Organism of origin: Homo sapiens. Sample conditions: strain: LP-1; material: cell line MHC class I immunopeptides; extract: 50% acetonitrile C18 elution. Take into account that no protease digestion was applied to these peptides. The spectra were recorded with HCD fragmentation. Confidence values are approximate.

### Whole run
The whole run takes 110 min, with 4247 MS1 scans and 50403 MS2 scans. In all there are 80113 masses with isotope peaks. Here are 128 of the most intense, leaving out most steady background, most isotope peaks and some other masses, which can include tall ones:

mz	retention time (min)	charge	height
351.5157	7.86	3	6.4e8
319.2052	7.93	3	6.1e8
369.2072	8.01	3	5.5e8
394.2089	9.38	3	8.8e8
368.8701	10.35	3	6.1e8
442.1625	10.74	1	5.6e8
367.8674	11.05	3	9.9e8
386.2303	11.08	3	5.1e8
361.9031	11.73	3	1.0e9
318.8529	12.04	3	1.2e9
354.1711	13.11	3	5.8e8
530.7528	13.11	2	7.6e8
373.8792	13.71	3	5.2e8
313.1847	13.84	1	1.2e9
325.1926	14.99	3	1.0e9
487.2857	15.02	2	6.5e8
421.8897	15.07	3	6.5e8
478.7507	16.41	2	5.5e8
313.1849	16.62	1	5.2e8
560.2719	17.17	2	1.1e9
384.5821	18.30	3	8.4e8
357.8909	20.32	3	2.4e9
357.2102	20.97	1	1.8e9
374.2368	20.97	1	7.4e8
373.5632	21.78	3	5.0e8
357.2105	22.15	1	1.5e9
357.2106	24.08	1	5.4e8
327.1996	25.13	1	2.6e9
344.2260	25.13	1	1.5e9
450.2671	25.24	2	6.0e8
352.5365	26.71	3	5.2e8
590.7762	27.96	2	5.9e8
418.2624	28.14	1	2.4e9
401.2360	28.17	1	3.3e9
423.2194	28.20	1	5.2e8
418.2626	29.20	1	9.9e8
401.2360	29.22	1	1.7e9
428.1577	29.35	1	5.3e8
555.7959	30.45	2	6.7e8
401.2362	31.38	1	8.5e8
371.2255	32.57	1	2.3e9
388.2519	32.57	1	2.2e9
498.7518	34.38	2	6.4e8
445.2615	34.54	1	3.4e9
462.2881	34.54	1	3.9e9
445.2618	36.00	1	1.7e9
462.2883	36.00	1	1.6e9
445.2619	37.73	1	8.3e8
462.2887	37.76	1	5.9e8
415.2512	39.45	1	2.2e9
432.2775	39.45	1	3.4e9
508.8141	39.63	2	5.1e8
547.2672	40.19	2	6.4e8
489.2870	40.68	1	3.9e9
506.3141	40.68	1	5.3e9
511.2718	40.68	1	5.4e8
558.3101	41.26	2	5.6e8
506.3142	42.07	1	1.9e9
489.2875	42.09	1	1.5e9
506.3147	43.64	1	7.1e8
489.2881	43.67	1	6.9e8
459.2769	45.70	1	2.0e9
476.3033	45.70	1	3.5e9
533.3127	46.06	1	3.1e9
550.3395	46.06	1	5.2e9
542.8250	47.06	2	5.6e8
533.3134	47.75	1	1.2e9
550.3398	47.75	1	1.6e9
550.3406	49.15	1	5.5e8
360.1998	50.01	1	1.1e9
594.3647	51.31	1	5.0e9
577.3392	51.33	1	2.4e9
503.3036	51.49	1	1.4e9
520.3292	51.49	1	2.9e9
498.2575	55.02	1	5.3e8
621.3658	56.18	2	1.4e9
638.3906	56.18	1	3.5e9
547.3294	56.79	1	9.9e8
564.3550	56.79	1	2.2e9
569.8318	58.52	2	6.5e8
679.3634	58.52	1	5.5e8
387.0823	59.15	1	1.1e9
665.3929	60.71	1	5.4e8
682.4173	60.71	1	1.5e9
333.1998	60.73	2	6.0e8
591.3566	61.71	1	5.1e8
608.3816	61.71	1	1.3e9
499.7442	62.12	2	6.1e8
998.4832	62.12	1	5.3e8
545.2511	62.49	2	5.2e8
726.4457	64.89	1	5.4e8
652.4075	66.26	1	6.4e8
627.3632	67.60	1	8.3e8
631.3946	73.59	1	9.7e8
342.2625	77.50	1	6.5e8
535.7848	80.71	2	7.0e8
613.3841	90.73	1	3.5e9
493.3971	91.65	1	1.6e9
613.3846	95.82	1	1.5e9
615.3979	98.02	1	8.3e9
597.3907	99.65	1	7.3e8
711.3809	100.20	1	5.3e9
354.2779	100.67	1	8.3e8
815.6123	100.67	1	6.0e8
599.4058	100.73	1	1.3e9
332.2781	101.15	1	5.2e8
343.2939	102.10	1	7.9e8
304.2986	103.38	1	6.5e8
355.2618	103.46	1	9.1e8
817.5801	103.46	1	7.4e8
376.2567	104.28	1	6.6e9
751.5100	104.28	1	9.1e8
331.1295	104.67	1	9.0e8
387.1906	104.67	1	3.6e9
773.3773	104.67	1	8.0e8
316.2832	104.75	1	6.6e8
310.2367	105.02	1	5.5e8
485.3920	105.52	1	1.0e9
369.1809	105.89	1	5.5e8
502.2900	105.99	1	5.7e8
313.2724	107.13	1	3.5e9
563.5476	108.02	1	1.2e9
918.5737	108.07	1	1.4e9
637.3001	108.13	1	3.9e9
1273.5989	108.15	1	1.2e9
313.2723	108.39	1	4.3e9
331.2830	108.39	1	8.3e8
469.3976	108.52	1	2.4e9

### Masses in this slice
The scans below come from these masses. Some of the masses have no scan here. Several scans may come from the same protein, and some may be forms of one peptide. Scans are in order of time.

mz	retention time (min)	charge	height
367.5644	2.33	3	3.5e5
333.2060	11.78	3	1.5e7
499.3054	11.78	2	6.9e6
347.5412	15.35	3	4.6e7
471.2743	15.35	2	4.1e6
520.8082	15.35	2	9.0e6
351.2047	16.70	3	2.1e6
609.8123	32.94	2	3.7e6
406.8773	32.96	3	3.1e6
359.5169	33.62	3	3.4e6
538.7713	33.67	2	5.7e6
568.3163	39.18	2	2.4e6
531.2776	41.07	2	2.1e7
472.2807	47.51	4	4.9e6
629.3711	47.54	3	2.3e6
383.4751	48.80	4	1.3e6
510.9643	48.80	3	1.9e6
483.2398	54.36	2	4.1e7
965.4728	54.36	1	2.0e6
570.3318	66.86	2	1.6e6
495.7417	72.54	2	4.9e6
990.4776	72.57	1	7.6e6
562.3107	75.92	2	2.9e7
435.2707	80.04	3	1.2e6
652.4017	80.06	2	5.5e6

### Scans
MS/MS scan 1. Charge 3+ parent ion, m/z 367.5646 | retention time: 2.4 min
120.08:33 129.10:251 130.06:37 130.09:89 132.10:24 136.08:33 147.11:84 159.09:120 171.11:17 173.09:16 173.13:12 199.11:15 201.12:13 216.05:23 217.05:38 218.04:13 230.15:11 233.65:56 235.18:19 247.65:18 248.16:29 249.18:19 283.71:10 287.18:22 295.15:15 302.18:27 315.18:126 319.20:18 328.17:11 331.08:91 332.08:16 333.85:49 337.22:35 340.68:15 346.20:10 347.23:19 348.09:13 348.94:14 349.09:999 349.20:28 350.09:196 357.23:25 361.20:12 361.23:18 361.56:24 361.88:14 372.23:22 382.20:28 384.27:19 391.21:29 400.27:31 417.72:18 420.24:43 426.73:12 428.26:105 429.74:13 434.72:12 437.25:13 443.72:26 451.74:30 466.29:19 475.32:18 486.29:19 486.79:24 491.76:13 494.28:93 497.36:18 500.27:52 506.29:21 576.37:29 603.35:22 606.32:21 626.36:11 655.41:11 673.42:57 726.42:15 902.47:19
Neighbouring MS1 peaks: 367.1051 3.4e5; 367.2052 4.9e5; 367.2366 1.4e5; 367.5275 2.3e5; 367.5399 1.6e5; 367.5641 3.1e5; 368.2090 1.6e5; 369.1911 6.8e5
Annotated peaks:
m/z 147.11: y1 +K
m/z 347.23: y3 +TV
m/z 475.32: y4 +K
m/z 576.37: y5 +T
m/z 673.42: y6 +P
m/z 337.22: y6^2
m/z 315.18: b3 +RSA
m/z 428.26: b4 +L
m/z 626.36: b6 +PT
m/z 129.10: y1-18
m/z 130.09: y1-17
m/z 655.41: y6-18
m/z 287.18: a3
m/z 400.27: a4
m/z 361.56: parent-18^3
What it could be:
  RSALPTKTVK - 98%

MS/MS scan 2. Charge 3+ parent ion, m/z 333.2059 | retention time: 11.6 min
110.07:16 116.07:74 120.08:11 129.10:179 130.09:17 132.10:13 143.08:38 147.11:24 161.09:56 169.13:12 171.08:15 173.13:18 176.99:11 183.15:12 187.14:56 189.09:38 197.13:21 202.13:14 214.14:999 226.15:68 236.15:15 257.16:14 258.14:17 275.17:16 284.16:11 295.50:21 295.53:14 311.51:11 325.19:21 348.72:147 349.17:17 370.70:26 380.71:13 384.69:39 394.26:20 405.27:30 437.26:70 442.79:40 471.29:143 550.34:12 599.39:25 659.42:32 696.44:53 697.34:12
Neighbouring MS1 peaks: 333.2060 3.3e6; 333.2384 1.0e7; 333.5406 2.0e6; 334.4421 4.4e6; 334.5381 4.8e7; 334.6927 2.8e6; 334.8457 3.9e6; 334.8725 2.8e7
Annotated peaks:
m/z 147.11: y1 +K
m/z 275.17: y2 +Q
m/z 471.29: y4 +PV
m/z 236.15: y4^2
m/z 599.39: y5 +K
m/z 696.44: y6 +P
m/z 348.72: y6^2
m/z 405.27: y7^2 +L
m/z 189.09: b2 +ST
m/z 129.10: y1-18
m/z 130.09: y1-17
m/z 257.16: y2-18
m/z 258.14: y2-17
m/z 171.08: b2-18
m/z 284.16: b3-18
m/z 161.09: a2
m/z 325.19: int(PVQ)
m/z 550.34: int(PKPVQ)
What it could be:
  STLPKPVQK - 99%

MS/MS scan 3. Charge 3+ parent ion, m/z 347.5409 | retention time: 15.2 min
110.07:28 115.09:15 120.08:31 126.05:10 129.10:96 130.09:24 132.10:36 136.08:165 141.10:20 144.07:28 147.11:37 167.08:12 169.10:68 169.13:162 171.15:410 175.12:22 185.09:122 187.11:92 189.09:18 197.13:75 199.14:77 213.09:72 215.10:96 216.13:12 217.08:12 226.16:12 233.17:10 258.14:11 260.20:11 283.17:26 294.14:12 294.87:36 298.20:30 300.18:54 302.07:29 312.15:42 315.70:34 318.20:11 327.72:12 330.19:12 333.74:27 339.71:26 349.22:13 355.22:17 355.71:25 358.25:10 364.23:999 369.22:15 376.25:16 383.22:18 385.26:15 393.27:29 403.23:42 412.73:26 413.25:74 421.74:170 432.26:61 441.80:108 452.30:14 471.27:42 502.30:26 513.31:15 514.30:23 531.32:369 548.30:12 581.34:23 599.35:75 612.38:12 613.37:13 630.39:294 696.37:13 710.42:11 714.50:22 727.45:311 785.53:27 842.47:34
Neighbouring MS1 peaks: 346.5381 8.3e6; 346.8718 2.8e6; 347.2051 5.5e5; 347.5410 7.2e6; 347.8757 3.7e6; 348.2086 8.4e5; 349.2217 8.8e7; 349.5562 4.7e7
Annotated peaks:
m/z 147.11: y1 +K
m/z 432.26: y3 +RE
m/z 531.32: y4 +V
m/z 630.39: y5 +V
m/z 315.70: y5^2
m/z 727.45: y6 +P
m/z 364.23: y6^2
m/z 842.47: y7 +D
m/z 421.74: y7^2
m/z 471.27: y8^2 +V
m/z 199.14: b2 +VV
m/z 129.10: y1-18
m/z 130.09: y1-17
m/z 258.14: y2-18
m/z 513.31: y4-18
m/z 514.30: y4-17
m/z 612.38: y5-18
m/z 613.37: y5-17
m/z 710.42: y6-17
m/z 355.22: y6-18^2
m/z 355.71: y6-17^2
m/z 412.73: y7-18^2
m/z 171.15: a2
m/z 169.13: int(PV-28)
m/z 185.09: int(DP-28)
m/z 187.11: int(VD-28)
m/z 197.13: int(PV)
m/z 213.09: int(DP)
m/z 215.10: int(VD)
m/z 312.15: int(VDP)
m/z 452.30: int(PVVR)
m/z 581.34: int(PVVRE)
What it could be:
  VVDPVVREK - 99%

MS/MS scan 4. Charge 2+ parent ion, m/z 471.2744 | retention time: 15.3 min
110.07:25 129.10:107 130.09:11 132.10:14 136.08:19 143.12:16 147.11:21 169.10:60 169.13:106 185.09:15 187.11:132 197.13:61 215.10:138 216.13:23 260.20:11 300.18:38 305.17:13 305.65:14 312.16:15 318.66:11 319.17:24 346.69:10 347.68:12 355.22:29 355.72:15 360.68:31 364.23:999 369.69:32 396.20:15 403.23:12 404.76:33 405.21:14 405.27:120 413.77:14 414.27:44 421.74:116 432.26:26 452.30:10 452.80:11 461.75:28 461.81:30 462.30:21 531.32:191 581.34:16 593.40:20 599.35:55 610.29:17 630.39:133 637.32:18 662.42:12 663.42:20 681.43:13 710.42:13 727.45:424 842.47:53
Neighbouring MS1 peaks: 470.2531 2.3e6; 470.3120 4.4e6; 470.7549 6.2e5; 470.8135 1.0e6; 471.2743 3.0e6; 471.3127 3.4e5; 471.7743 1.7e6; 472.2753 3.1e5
Relative to scan 3, this peptide measures about 99.07 Da lighter. The peaks in common include that scan's y1, y3, y4, y5, y6, y6^2, y7 and y7^2.
Annotated peaks:
m/z 147.11: y1 +K
m/z 432.26: y3 +RE
m/z 531.32: y4 +V
m/z 630.39: y5 +V
m/z 727.45: y6 +P
m/z 364.23: y6^2
m/z 842.47: y7 +D
m/z 421.74: y7^2
m/z 215.10: b2 +VD
m/z 312.16: b3 +P
m/z 129.10: y1-18
m/z 130.09: y1-17
m/z 710.42: y6-17
m/z 355.22: y6-18^2
m/z 355.72: y6-17^2
m/z 187.11: a2
m/z 169.13: int(PV-28)
m/z 197.13: int(PV)
m/z 452.30: int(PVVR)
m/z 581.34: int(PVVRE)
What it could be:
  VDPVVREK - 95%

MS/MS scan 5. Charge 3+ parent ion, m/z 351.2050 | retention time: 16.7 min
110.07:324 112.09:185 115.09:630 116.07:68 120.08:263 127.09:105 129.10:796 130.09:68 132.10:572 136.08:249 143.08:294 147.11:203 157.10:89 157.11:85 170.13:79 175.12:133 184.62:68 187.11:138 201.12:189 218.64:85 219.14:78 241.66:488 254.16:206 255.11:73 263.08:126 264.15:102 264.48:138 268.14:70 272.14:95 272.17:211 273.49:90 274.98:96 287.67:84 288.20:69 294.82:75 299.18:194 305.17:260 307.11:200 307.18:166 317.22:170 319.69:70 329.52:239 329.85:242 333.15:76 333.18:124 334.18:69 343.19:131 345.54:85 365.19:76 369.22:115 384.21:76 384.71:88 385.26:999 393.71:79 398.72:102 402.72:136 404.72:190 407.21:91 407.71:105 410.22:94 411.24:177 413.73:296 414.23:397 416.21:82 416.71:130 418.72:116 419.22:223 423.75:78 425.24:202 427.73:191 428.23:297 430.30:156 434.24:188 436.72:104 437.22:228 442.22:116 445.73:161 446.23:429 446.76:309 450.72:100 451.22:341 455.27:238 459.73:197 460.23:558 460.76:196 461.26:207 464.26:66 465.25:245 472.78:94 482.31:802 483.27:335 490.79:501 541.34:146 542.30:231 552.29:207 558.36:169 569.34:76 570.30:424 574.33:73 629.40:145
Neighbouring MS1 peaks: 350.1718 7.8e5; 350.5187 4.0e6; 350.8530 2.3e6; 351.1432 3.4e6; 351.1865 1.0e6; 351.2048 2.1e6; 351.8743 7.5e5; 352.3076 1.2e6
Annotated peaks:
m/z 132.10: y1 +L
m/z 288.20: y2 +R
m/z 385.26: y3 +P
m/z 482.31: y4 +P
m/z 241.66: y4^2
m/z 455.27: y8^2
m/z 490.79: y9^2 +A
m/z 143.08: b2 +AA
m/z 570.30: b6
m/z 334.18: b7^2 +P
m/z 552.29: b6-18
m/z 115.09: a2
m/z 542.30: a6
m/z 428.23: int(AAER)
m/z 112.09: imm R-17
What it could be:
  AAAAERPPRL - 85%
  APRTGSIRPP - 5%
Different peptides fit this precursor.

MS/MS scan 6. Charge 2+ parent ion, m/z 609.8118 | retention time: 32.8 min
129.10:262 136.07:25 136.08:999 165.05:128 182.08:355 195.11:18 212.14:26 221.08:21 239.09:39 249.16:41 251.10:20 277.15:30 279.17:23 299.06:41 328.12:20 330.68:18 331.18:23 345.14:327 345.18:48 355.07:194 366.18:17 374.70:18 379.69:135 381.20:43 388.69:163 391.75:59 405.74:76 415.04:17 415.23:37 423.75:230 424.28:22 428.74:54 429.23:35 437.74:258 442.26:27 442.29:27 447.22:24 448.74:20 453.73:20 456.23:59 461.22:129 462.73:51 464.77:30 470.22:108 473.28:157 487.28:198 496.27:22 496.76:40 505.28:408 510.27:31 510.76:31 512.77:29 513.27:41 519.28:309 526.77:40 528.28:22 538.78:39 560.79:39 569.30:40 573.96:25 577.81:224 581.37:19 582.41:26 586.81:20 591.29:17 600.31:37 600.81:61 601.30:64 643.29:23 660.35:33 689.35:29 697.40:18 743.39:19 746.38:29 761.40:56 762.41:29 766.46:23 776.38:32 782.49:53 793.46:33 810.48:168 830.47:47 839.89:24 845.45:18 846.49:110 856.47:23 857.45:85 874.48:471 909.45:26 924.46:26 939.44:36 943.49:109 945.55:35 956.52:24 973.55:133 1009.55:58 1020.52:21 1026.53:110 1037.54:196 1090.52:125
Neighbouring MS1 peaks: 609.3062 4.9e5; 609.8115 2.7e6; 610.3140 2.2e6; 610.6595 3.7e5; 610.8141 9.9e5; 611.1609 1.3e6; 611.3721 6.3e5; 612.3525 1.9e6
Annotated peaks:
m/z 182.08: y1 +Y
m/z 345.14: y2 +Y
m/z 943.49: y7
m/z 1090.52: y8 +M[Oxidation]
m/z 660.35: b5
m/z 330.68: b5^2
m/z 761.40: b6 +T
m/z 381.20: b6^2
m/z 874.48: b7 +L
m/z 437.74: b7^2
m/z 1037.54: b8 +Y
m/z 519.28: b8^2
m/z 1026.53: y8-64
m/z 212.14: b2-64
m/z 697.40: b6-64
m/z 743.39: b6-18
m/z 810.48: b7-64
m/z 856.47: b7-18
m/z 857.45: b7-17
m/z 428.74: b7-18^2
m/z 429.23: b7-17^2
m/z 973.55: b8-64
m/z 1020.52: b8-17
m/z 510.27: b8-18^2
m/z 510.76: b8-17^2
m/z 846.49: a7
m/z 1009.55: a8
m/z 577.81: parent-64^2
m/z 600.81: parent-18^2
m/z 601.30: parent-17^2
m/z 249.16: int(LY-28)
m/z 277.15: int(LY)
m/z 136.08: imm Y
What it could be:
  KM[Oxidation]LRDTLYY - 99%

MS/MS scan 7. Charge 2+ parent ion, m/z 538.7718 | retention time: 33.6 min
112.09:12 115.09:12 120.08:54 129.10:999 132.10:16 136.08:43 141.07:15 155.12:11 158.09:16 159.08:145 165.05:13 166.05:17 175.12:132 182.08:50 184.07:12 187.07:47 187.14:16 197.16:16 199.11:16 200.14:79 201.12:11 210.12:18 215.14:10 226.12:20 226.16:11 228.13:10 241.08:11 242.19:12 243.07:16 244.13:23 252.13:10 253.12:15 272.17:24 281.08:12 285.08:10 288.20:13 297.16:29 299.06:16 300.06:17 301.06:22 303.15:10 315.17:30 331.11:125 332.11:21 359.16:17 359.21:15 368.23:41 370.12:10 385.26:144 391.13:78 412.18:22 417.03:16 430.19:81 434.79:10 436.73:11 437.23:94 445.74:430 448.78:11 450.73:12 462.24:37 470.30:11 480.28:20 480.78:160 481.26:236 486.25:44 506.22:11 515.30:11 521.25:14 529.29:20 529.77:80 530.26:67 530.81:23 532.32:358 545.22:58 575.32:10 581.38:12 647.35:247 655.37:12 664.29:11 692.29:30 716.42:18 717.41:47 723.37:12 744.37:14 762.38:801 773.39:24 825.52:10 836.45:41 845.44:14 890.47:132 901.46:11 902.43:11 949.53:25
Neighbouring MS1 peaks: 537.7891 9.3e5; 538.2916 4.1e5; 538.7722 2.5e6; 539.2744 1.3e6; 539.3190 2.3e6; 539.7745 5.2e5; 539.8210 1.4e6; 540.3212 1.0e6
Annotated peaks:
m/z 175.12: y1 +R
m/z 288.20: y2 +L
m/z 385.26: y3 +P
m/z 532.32: y4 +F
m/z 647.35: y5 +D
m/z 762.38: y6 +D
m/z 890.47: y7 +K
m/z 445.74: y7^2
m/z 481.26: y8^2 +A
m/z 187.07: b2 +DA
m/z 315.17: b3 +K
m/z 430.19: b4 +D
m/z 545.22: b5 +D
m/z 692.29: b6 +F
m/z 902.43: b8 +PL
m/z 158.09: y1-17
m/z 368.23: y3-17
m/z 515.30: y4-17
m/z 744.37: y6-18
m/z 436.73: y7-18^2
m/z 437.23: y7-17^2
m/z 297.16: b3-18
m/z 412.18: b4-18
m/z 159.08: a2
m/z 664.29: a6
m/z 529.77: parent-18^2
m/z 530.26: parent-17^2
m/z 200.14: int(AK)
m/z 244.13: int(KD)
m/z 359.16: int(KDD)
m/z 506.22: int(KDDF)
m/z 112.09: imm R-17
m/z 120.08: imm F
What it could be:
  DAKDDFPLR - 99%
Likely interfering peptide: KLLDKVQAY/2 at m/z 539.32, with y1 182.08, b2 242.19, y2 253.12, b4 470.30, y6 723.37, b7 825.52, y7 836.45, y8 949.53

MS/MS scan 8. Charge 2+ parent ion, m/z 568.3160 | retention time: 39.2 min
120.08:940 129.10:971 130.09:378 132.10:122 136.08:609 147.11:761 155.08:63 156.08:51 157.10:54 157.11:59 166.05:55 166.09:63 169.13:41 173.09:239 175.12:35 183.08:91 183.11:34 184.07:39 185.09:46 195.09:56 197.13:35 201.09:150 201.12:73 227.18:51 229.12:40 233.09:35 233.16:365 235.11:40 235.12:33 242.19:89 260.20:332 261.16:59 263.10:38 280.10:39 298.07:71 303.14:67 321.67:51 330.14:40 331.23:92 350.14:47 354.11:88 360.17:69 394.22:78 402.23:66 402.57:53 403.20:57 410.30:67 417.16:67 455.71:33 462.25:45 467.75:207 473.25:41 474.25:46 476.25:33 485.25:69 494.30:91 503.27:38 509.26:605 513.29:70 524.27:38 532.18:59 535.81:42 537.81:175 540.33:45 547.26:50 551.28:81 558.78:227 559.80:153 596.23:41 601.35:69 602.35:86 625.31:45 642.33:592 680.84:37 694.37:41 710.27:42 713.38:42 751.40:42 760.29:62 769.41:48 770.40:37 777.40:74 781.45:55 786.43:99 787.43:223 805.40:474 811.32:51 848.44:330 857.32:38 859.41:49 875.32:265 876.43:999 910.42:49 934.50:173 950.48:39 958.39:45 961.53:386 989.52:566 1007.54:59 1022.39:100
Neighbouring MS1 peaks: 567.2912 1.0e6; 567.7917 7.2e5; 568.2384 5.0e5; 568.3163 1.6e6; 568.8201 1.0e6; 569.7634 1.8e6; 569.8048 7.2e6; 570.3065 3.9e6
Annotated peaks:
m/z 147.11: y1 +K
m/z 260.20: y2 +L
m/z 331.23: y3 +A
m/z 494.30: y4 +Y
m/z 694.37: y6 +AE
m/z 513.29: b4
m/z 642.33: b5 +E
m/z 321.67: b5^2
m/z 805.40: b6 +Y
m/z 403.20: b6^2
m/z 876.43: b7 +A
m/z 989.52: b8 +L
m/z 129.10: y1-18
m/z 130.09: y1-17
m/z 242.19: y2-18
m/z 625.31: b5-17
m/z 859.41: b7-17
m/z 777.40: a6
m/z 848.44: a7
m/z 961.53: a8
m/z 559.80: parent-17^2
m/z 136.08: imm Y
What it could be:
  RVWAEYALK - 99%
Likely interfering peptide: EAFGQKIGHF/2 at m/z 567.29, with y1 166.09, b2 201.09, y2 303.14, y3 360.17, y4 473.25, y5 601.35, y7 786.43

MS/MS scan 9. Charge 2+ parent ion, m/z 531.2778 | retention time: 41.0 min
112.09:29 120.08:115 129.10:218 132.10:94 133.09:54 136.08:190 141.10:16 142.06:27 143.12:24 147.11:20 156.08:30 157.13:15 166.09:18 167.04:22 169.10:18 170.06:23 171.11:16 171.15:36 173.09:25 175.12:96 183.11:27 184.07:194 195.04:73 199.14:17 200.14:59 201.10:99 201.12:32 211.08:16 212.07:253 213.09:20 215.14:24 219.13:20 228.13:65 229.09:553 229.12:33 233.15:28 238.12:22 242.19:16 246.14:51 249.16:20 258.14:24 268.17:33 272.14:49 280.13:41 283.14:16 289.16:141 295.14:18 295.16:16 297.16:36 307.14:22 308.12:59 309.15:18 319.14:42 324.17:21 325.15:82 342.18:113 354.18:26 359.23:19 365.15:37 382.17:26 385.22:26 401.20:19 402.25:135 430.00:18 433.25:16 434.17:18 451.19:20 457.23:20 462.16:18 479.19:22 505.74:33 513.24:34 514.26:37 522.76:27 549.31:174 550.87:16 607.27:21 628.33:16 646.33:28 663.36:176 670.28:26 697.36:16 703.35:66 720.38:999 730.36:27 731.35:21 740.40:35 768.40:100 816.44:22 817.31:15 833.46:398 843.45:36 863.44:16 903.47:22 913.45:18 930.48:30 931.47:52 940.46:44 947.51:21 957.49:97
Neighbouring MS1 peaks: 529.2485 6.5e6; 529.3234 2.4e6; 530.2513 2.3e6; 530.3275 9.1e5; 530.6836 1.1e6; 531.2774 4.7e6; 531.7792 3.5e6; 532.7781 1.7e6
Annotated peaks:
m/z 175.12: y1 +R
m/z 289.16: y2 +N
m/z 402.25: y3 +I
m/z 549.31: y4 +F
m/z 663.36: y5 +N
m/z 720.38: y6 +G
m/z 833.46: y7 +L
m/z 947.51: y8 +N
m/z 229.09: b2 +NN
m/z 342.18: b3 +L
m/z 513.24: b5 +GN
m/z 272.14: y2-17
m/z 385.22: y3-17
m/z 646.33: y5-17
m/z 703.35: y6-17
m/z 816.44: y7-17
m/z 930.48: y8-17
m/z 211.08: b2-18
m/z 212.07: b2-17
m/z 324.17: b3-18
m/z 325.15: b3-17
m/z 382.17: b4-17
m/z 201.10: a2
m/z 522.76: parent-17^2
m/z 143.12: int(LG-28)
m/z 171.11: int(LG)
m/z 200.14: int(NL-28)
m/z 228.13: int(NL)
m/z 319.14: int(GNF)
m/z 112.09: imm R-17
m/z 120.08: imm F
What it could be:
  NNLGNFINR - 99%

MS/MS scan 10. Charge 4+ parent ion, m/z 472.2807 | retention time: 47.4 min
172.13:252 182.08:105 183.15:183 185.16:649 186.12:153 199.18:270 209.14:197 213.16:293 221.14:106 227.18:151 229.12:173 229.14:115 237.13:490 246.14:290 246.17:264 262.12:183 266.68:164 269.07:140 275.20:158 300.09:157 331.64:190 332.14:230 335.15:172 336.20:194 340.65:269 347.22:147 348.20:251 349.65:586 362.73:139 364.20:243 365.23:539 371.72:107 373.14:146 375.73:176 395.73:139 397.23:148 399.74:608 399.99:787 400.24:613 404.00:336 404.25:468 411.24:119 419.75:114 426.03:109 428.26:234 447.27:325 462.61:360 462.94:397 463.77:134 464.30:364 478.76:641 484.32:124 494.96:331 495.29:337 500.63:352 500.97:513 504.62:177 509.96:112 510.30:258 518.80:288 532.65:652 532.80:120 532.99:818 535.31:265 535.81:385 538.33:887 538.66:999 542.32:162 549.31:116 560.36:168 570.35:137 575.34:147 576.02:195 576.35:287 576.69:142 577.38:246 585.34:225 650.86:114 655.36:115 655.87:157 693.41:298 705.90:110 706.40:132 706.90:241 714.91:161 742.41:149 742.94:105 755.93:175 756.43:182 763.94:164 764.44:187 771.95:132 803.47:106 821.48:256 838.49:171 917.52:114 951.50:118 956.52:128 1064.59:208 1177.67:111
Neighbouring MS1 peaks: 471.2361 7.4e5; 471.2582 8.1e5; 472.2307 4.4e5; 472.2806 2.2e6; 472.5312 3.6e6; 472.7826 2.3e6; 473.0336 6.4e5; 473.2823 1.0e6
Annotated peaks:
m/z 246.14: y2 +IN
m/z 655.36: y11^2
m/z 365.23: b3 +KVH
m/z 464.30: b4 +V
m/z 577.38: b5 +I
m/z 362.73: b6^2 +F
m/z 838.49: b7 +N
m/z 419.75: b7^2
m/z 714.91: b12^2
m/z 764.44: b13^2 +V
m/z 509.96: b13^3
m/z 229.12: y2-17
m/z 347.22: b3-18
m/z 348.20: b3-17
m/z 447.27: b4-17
m/z 560.36: b5-17
m/z 411.24: b7-17^2
m/z 705.90: b12-18^2
m/z 706.40: b12-17^2
m/z 755.93: b13-17^2
m/z 655.87: y11^2+i
m/z 756.43: b13-17^2+i
What it could be:
  KVHVIFNYKGKNVLIN - 99%

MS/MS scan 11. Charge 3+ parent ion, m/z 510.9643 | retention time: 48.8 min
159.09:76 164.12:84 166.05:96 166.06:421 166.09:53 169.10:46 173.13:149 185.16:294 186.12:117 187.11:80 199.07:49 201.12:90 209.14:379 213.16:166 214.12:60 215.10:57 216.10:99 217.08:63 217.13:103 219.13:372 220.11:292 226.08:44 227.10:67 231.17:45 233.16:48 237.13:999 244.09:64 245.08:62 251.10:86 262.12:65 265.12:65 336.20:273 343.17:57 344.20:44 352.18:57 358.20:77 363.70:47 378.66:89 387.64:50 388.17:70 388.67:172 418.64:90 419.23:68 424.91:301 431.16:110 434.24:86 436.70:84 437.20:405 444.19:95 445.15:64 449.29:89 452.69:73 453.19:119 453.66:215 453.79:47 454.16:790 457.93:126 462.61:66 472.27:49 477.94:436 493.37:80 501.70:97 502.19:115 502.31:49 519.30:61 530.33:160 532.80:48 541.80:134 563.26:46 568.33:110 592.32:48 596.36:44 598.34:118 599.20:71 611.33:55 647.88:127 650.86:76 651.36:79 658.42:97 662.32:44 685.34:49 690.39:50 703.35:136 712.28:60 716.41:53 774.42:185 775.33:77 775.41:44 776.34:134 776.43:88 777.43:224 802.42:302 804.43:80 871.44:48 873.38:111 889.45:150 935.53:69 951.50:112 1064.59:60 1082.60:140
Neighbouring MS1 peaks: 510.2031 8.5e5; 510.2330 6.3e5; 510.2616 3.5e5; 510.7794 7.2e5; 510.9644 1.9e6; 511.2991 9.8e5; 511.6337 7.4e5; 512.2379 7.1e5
Annotated peaks:
m/z 231.17: y2 +VL
m/z 530.33: y5 +GKN
m/z 658.42: y6 +K
m/z 935.53: y8 +NY
m/z 1082.60: y9 +F
m/z 541.80: y9^2
m/z 598.34: y10^2 +I
m/z 647.88: y11^2 +V
m/z 716.41: y12^2 +H
m/z 477.94: y12^3
m/z 237.13: b2 +VH
m/z 336.20: b3 +V
m/z 449.29: b4 +I
m/z 596.36: b5 +F
m/z 650.86: b11^2
m/z 213.16: y2-18
m/z 209.14: a2
m/z 651.36: b11^2+i
What it could be:
  VHVIFNYKGKNVL - 99%

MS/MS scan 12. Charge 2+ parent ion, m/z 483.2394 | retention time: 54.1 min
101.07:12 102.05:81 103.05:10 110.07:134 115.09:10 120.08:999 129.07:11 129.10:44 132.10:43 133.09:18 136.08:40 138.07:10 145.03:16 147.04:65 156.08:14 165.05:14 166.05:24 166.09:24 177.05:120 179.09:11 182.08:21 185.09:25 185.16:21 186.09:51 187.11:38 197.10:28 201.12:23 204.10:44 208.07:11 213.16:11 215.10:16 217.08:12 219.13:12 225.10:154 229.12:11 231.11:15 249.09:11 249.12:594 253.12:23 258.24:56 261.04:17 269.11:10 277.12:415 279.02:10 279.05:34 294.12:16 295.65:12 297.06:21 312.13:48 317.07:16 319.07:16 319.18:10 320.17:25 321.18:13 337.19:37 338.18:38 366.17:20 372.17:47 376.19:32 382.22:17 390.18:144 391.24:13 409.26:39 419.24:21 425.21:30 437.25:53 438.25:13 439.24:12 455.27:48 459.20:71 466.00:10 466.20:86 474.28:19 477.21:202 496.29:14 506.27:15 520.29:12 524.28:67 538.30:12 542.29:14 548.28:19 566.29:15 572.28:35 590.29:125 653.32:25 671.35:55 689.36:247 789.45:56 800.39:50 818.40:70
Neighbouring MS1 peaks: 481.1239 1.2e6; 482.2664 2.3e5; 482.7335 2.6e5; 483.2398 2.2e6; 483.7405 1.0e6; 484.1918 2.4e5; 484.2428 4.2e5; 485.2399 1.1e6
Annotated peaks:
m/z 166.09: y1 +F
m/z 253.12: y2 +S
m/z 390.18: y3 +H
m/z 477.21: y4 +S
m/z 590.29: y5 +I
m/z 295.65: y5^2
m/z 689.36: y6 +V
m/z 818.40: y7 +E
m/z 277.12: b2 +FE
m/z 376.19: b3 +V
m/z 800.39: b7
m/z 372.17: y3-18
m/z 459.20: y4-18
m/z 572.28: y5-18
m/z 671.35: y6-18
m/z 249.12: a2
m/z 185.16: int(VI-28)
m/z 197.10: int(SH-28)
m/z 201.12: int(IS)
m/z 213.16: int(VI)
m/z 225.10: int(SH)
m/z 229.12: int(EV)
m/z 294.12: int(SHS-18)
m/z 312.13: int(SHS)
m/z 320.17: int(ISH-18)
m/z 338.18: int(ISH)
m/z 425.21: int(ISHS)
m/z 437.25: int(VISH)
m/z 102.05: imm E
m/z 110.07: imm H
m/z 120.08: imm F
What it could be:
  FEVISHSF - 99%

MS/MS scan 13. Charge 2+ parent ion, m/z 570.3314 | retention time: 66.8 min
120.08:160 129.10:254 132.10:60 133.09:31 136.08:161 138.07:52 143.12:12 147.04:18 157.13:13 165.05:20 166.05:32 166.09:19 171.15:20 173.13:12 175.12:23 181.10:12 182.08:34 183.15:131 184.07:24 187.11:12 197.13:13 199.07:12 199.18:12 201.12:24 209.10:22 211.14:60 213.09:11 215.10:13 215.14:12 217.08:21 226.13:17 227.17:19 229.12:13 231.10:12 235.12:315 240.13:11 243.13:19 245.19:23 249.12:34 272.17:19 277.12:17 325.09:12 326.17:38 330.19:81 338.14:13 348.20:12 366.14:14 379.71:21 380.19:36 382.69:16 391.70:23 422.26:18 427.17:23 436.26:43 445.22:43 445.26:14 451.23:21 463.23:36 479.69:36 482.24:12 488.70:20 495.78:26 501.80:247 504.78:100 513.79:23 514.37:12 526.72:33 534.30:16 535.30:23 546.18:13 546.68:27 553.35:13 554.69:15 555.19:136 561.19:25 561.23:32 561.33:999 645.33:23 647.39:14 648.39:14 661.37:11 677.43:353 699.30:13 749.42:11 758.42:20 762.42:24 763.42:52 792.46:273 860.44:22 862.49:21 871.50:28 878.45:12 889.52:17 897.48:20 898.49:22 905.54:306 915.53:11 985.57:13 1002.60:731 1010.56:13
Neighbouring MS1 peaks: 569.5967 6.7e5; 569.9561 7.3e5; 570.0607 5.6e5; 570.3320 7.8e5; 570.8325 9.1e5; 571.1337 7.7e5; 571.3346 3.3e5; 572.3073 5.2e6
Annotated peaks:
m/z 132.10: y1 +L
m/z 245.19: y2 +L
m/z 514.37: y4 +RI
m/z 677.43: y5 +Y
m/z 792.46: y6 +D
m/z 905.54: y7 +L
m/z 1002.60: y8 +P
m/z 501.80: y8^2
m/z 235.12: b2 +HP
m/z 348.20: b3 +L
m/z 463.23: b4 +D
m/z 391.70: b6^2 +YR
m/z 504.78: b8^2 +IL
m/z 227.17: y2-18
m/z 985.57: y8-17
m/z 330.19: b3-18
m/z 445.22: b4-18
m/z 382.69: b6-18^2
m/z 878.45: b7-17
m/z 495.78: b8-18^2
m/z 561.33: parent-18^2
m/z 183.15: int(PL-28)
m/z 201.12: int(LD-28)
m/z 211.14: int(PL)
m/z 229.12: int(LD)
m/z 326.17: int(PLD)
m/z 645.33: int(PLDYR)
m/z 758.42: int(PLDYRI)
m/z 136.08: imm Y
What it could be:
  HPLDYRILL - 99%

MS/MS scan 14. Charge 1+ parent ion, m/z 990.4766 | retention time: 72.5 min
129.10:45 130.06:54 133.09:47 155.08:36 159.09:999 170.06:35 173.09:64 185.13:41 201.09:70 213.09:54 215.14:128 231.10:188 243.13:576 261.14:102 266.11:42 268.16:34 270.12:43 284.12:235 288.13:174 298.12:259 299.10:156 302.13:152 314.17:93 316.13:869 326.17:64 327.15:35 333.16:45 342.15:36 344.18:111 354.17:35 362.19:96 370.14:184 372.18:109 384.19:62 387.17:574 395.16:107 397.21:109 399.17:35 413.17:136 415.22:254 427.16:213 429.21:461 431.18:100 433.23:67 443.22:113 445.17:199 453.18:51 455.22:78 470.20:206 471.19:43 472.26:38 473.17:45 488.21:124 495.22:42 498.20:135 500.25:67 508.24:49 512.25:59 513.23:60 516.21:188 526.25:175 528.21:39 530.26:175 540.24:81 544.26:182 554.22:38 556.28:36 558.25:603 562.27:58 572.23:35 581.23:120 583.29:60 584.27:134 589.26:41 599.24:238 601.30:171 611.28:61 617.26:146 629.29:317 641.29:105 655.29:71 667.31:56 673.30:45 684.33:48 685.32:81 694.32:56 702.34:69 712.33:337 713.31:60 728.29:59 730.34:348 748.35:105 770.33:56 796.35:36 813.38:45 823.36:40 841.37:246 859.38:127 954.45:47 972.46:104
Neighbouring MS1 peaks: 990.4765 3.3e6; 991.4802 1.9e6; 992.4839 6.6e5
Annotated peaks:
m/z 261.14: y2 +EL
m/z 362.19: y3 +T
m/z 433.23: y4 +A
m/z 562.27: y5 +E
m/z 748.35: y6 +W
m/z 243.13: b2 +LE
m/z 429.21: b3 +W
m/z 558.25: b4 +E
m/z 629.29: b5 +A
m/z 730.34: b6 +T
m/z 859.38: b7 +E
m/z 344.18: y3-18
m/z 415.22: y4-18
m/z 544.26: y5-18
m/z 540.24: b4-18
m/z 611.28: b5-18
m/z 712.33: b6-18
m/z 841.37: b7-18
m/z 215.14: a2
m/z 530.26: a4
m/z 601.30: a5
m/z 702.34: a6
m/z 972.46: parent-18
m/z 284.12: int(EAT-18)
m/z 302.13: int(EAT)
m/z 387.17: int(WEA)
m/z 427.16: int(EWE-18)
m/z 431.18: int(EATE)
m/z 445.17: int(EWE)
m/z 488.21: int(WEAT)
m/z 516.21: int(EWEA)
m/z 159.09: imm W
What it could be:
  LEWEATEL - 95%

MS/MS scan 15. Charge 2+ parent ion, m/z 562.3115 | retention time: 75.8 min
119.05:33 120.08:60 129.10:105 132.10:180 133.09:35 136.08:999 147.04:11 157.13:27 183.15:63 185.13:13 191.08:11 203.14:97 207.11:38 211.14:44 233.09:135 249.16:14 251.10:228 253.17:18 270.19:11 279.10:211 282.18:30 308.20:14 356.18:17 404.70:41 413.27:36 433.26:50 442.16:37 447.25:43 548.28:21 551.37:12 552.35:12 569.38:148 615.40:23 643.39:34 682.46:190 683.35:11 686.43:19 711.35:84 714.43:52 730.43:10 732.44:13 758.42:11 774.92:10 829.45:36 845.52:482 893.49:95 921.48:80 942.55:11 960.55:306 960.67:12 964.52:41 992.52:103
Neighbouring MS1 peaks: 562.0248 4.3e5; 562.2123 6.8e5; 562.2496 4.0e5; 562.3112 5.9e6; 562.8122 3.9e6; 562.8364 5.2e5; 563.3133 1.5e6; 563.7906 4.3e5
Annotated peaks:
m/z 132.10: y1 +L
m/z 203.14: y2 +A
m/z 413.27: y4 +PI
m/z 569.38: y5 +R
m/z 682.46: y6 +L
m/z 845.52: y7 +Y
m/z 960.55: y8 +D
m/z 279.10: b2 +YD
m/z 442.16: b3 +Y
m/z 711.35: b5 +LR
m/z 356.18: b5^2
m/z 404.70: b6^2 +P
m/z 921.48: b7 +I
m/z 992.52: b8 +A
m/z 185.13: y2-18
m/z 552.35: y5-17
m/z 942.55: y8-18
m/z 251.10: a2
m/z 683.35: a5
m/z 893.49: a7
m/z 964.52: a8
m/z 183.15: int(PI-28)
m/z 211.14: int(PI)
m/z 270.19: int(LR)
m/z 282.18: int(PIA)
m/z 433.26: int(YLR)
m/z 548.28: int(DYLR)
m/z 136.08: imm Y
What it could be:
  YDYLRPIAL - 99%

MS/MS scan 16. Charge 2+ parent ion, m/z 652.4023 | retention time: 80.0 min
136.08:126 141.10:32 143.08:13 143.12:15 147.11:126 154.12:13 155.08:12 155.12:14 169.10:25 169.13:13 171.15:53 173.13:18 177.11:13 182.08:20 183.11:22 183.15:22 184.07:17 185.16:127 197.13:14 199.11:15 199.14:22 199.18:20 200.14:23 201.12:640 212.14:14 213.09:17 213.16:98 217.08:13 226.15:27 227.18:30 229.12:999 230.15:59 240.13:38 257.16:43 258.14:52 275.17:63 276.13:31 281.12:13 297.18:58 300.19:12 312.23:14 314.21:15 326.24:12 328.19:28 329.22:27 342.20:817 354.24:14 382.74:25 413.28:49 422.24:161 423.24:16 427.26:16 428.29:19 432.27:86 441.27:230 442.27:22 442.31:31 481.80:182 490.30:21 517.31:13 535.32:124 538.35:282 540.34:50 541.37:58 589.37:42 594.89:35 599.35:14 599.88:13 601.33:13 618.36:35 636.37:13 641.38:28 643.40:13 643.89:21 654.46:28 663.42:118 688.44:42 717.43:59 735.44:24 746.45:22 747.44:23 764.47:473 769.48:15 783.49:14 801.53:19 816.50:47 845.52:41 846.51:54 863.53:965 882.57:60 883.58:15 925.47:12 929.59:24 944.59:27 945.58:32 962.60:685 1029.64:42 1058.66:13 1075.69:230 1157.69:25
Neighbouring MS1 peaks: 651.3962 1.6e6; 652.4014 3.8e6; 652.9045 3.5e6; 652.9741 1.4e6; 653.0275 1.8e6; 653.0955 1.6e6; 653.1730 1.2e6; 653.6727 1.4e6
Annotated peaks:
m/z 147.11: y1 +K
m/z 275.17: y2 +Q
m/z 422.24: y3 +F
m/z 535.32: y4 +I
m/z 663.42: y5 +K
m/z 764.47: y6 +T
m/z 382.74: y6^2
m/z 863.53: y7 +V
m/z 432.27: y7^2
m/z 962.60: y8 +V
m/z 481.80: y8^2
m/z 1075.69: y9 +L
m/z 538.35: y9^2
m/z 594.89: y10^2 +L
m/z 229.12: b2 +DL
m/z 342.20: b3 +L
m/z 441.27: b4 +V
m/z 540.34: b5 +V
m/z 641.38: b6 +T
m/z 769.48: b7 +K
m/z 882.57: b8 +I
m/z 1029.64: b9 +F
m/z 1157.69: b10 +Q
m/z 257.16: y2-18
m/z 258.14: y2-17
m/z 517.31: y4-18
m/z 746.45: y6-18
m/z 747.44: y6-17
m/z 845.52: y7-18
m/z 846.51: y7-17
m/z 944.59: y8-18
m/z 945.58: y8-17
m/z 1058.66: y9-17
m/z 201.12: a2
m/z 314.21: a3
m/z 413.28: a4
m/z 643.40: parent-18^2
m/z 643.89: parent-17^2
m/z 171.15: int(VV-28)
m/z 185.16: int(LV-28)
m/z 199.14: int(VV)
m/z 199.18: int(LL-28)
m/z 212.14: int(TK-18)
m/z 213.16: int(LV)
m/z 227.18: int(LL)
m/z 230.15: int(TK)
m/z 276.13: int(FQ)
m/z 300.19: int(VVT)
m/z 312.23: int(LVV)
m/z 326.24: int(LLV)
m/z 329.22: int(VTK)
m/z 428.29: int(VVTK)
m/z 490.30: int(TKIF)
What it could be:
  DLLVVTKIFQK - 99%

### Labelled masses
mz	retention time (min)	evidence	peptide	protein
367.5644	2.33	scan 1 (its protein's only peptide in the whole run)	RSALPTKTVK	ZNHIT3 (rests on one peptide)
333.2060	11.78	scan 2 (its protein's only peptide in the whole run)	STLPKPVQK	STAU2 (rests on one peptide)
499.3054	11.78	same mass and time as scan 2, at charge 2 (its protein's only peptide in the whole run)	STLPKPVQK	STAU2 (rests on one peptide)
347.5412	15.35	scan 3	VVDPVVREK	HDAC9
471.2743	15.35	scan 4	VDPVVREK	HDAC9
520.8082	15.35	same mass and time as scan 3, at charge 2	VVDPVVREK	HDAC9
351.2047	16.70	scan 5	AAAAERPPRL	IRF2BP2
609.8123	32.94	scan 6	KM[Oxidation]LRDTLYY	PI4KA
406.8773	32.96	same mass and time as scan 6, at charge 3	KM[Oxidation]LRDTLYY	PI4KA
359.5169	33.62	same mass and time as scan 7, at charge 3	DAKDDFPLR	HDAC9 (or a close relative)
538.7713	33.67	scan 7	DAKDDFPLR	HDAC9 (or a close relative)
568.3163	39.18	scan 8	RVWAEYALK	PRPF8
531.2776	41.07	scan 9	NNLGNFINR	MARS1
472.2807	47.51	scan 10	KVHVIFNYKGKNVLIN	CALR
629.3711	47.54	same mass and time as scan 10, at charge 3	KVHVIFNYKGKNVLIN	CALR
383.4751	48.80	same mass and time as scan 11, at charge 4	VHVIFNYKGKNVL	CALR
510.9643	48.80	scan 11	VHVIFNYKGKNVL	CALR
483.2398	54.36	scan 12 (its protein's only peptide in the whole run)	FEVISHSF	SNX27 (rests on one peptide)
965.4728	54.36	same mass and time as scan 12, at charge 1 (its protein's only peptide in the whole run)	FEVISHSF	SNX27 (rests on one peptide)
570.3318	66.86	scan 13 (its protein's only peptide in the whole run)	HPLDYRILL	SEMA3C (rests on one peptide)
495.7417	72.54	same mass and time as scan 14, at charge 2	LEWEATEL	MARS1
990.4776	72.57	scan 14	LEWEATEL	MARS1
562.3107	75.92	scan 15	YDYLRPIAL	PPP4R1
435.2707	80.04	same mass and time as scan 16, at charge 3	DLLVVTKIFQK	IQSEC2 (or a close relative)
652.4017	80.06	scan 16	DLLVVTKIFQK	IQSEC2 (or a close relative)

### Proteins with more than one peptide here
- Scans 3, 4 and 7: 3 peptides of Histone deacetylase 9 (HDAC9, Q9UKV0). These scans cover residues 36-44 and 208-216 of its 1011 residues. 1 of the peptides could also come from a close relative.
- Scans 9 and 14: 2 peptides of Methionine--tRNA ligase, cytoplasmic (MARS1, P56192). These scans cover residues 85-92 and 648-656 of its 900 residues.
- Scans 10 and 11: 2 peptides of Calreticulin (CALR, P27797). These scans cover residues 143-158 of its 417 residues.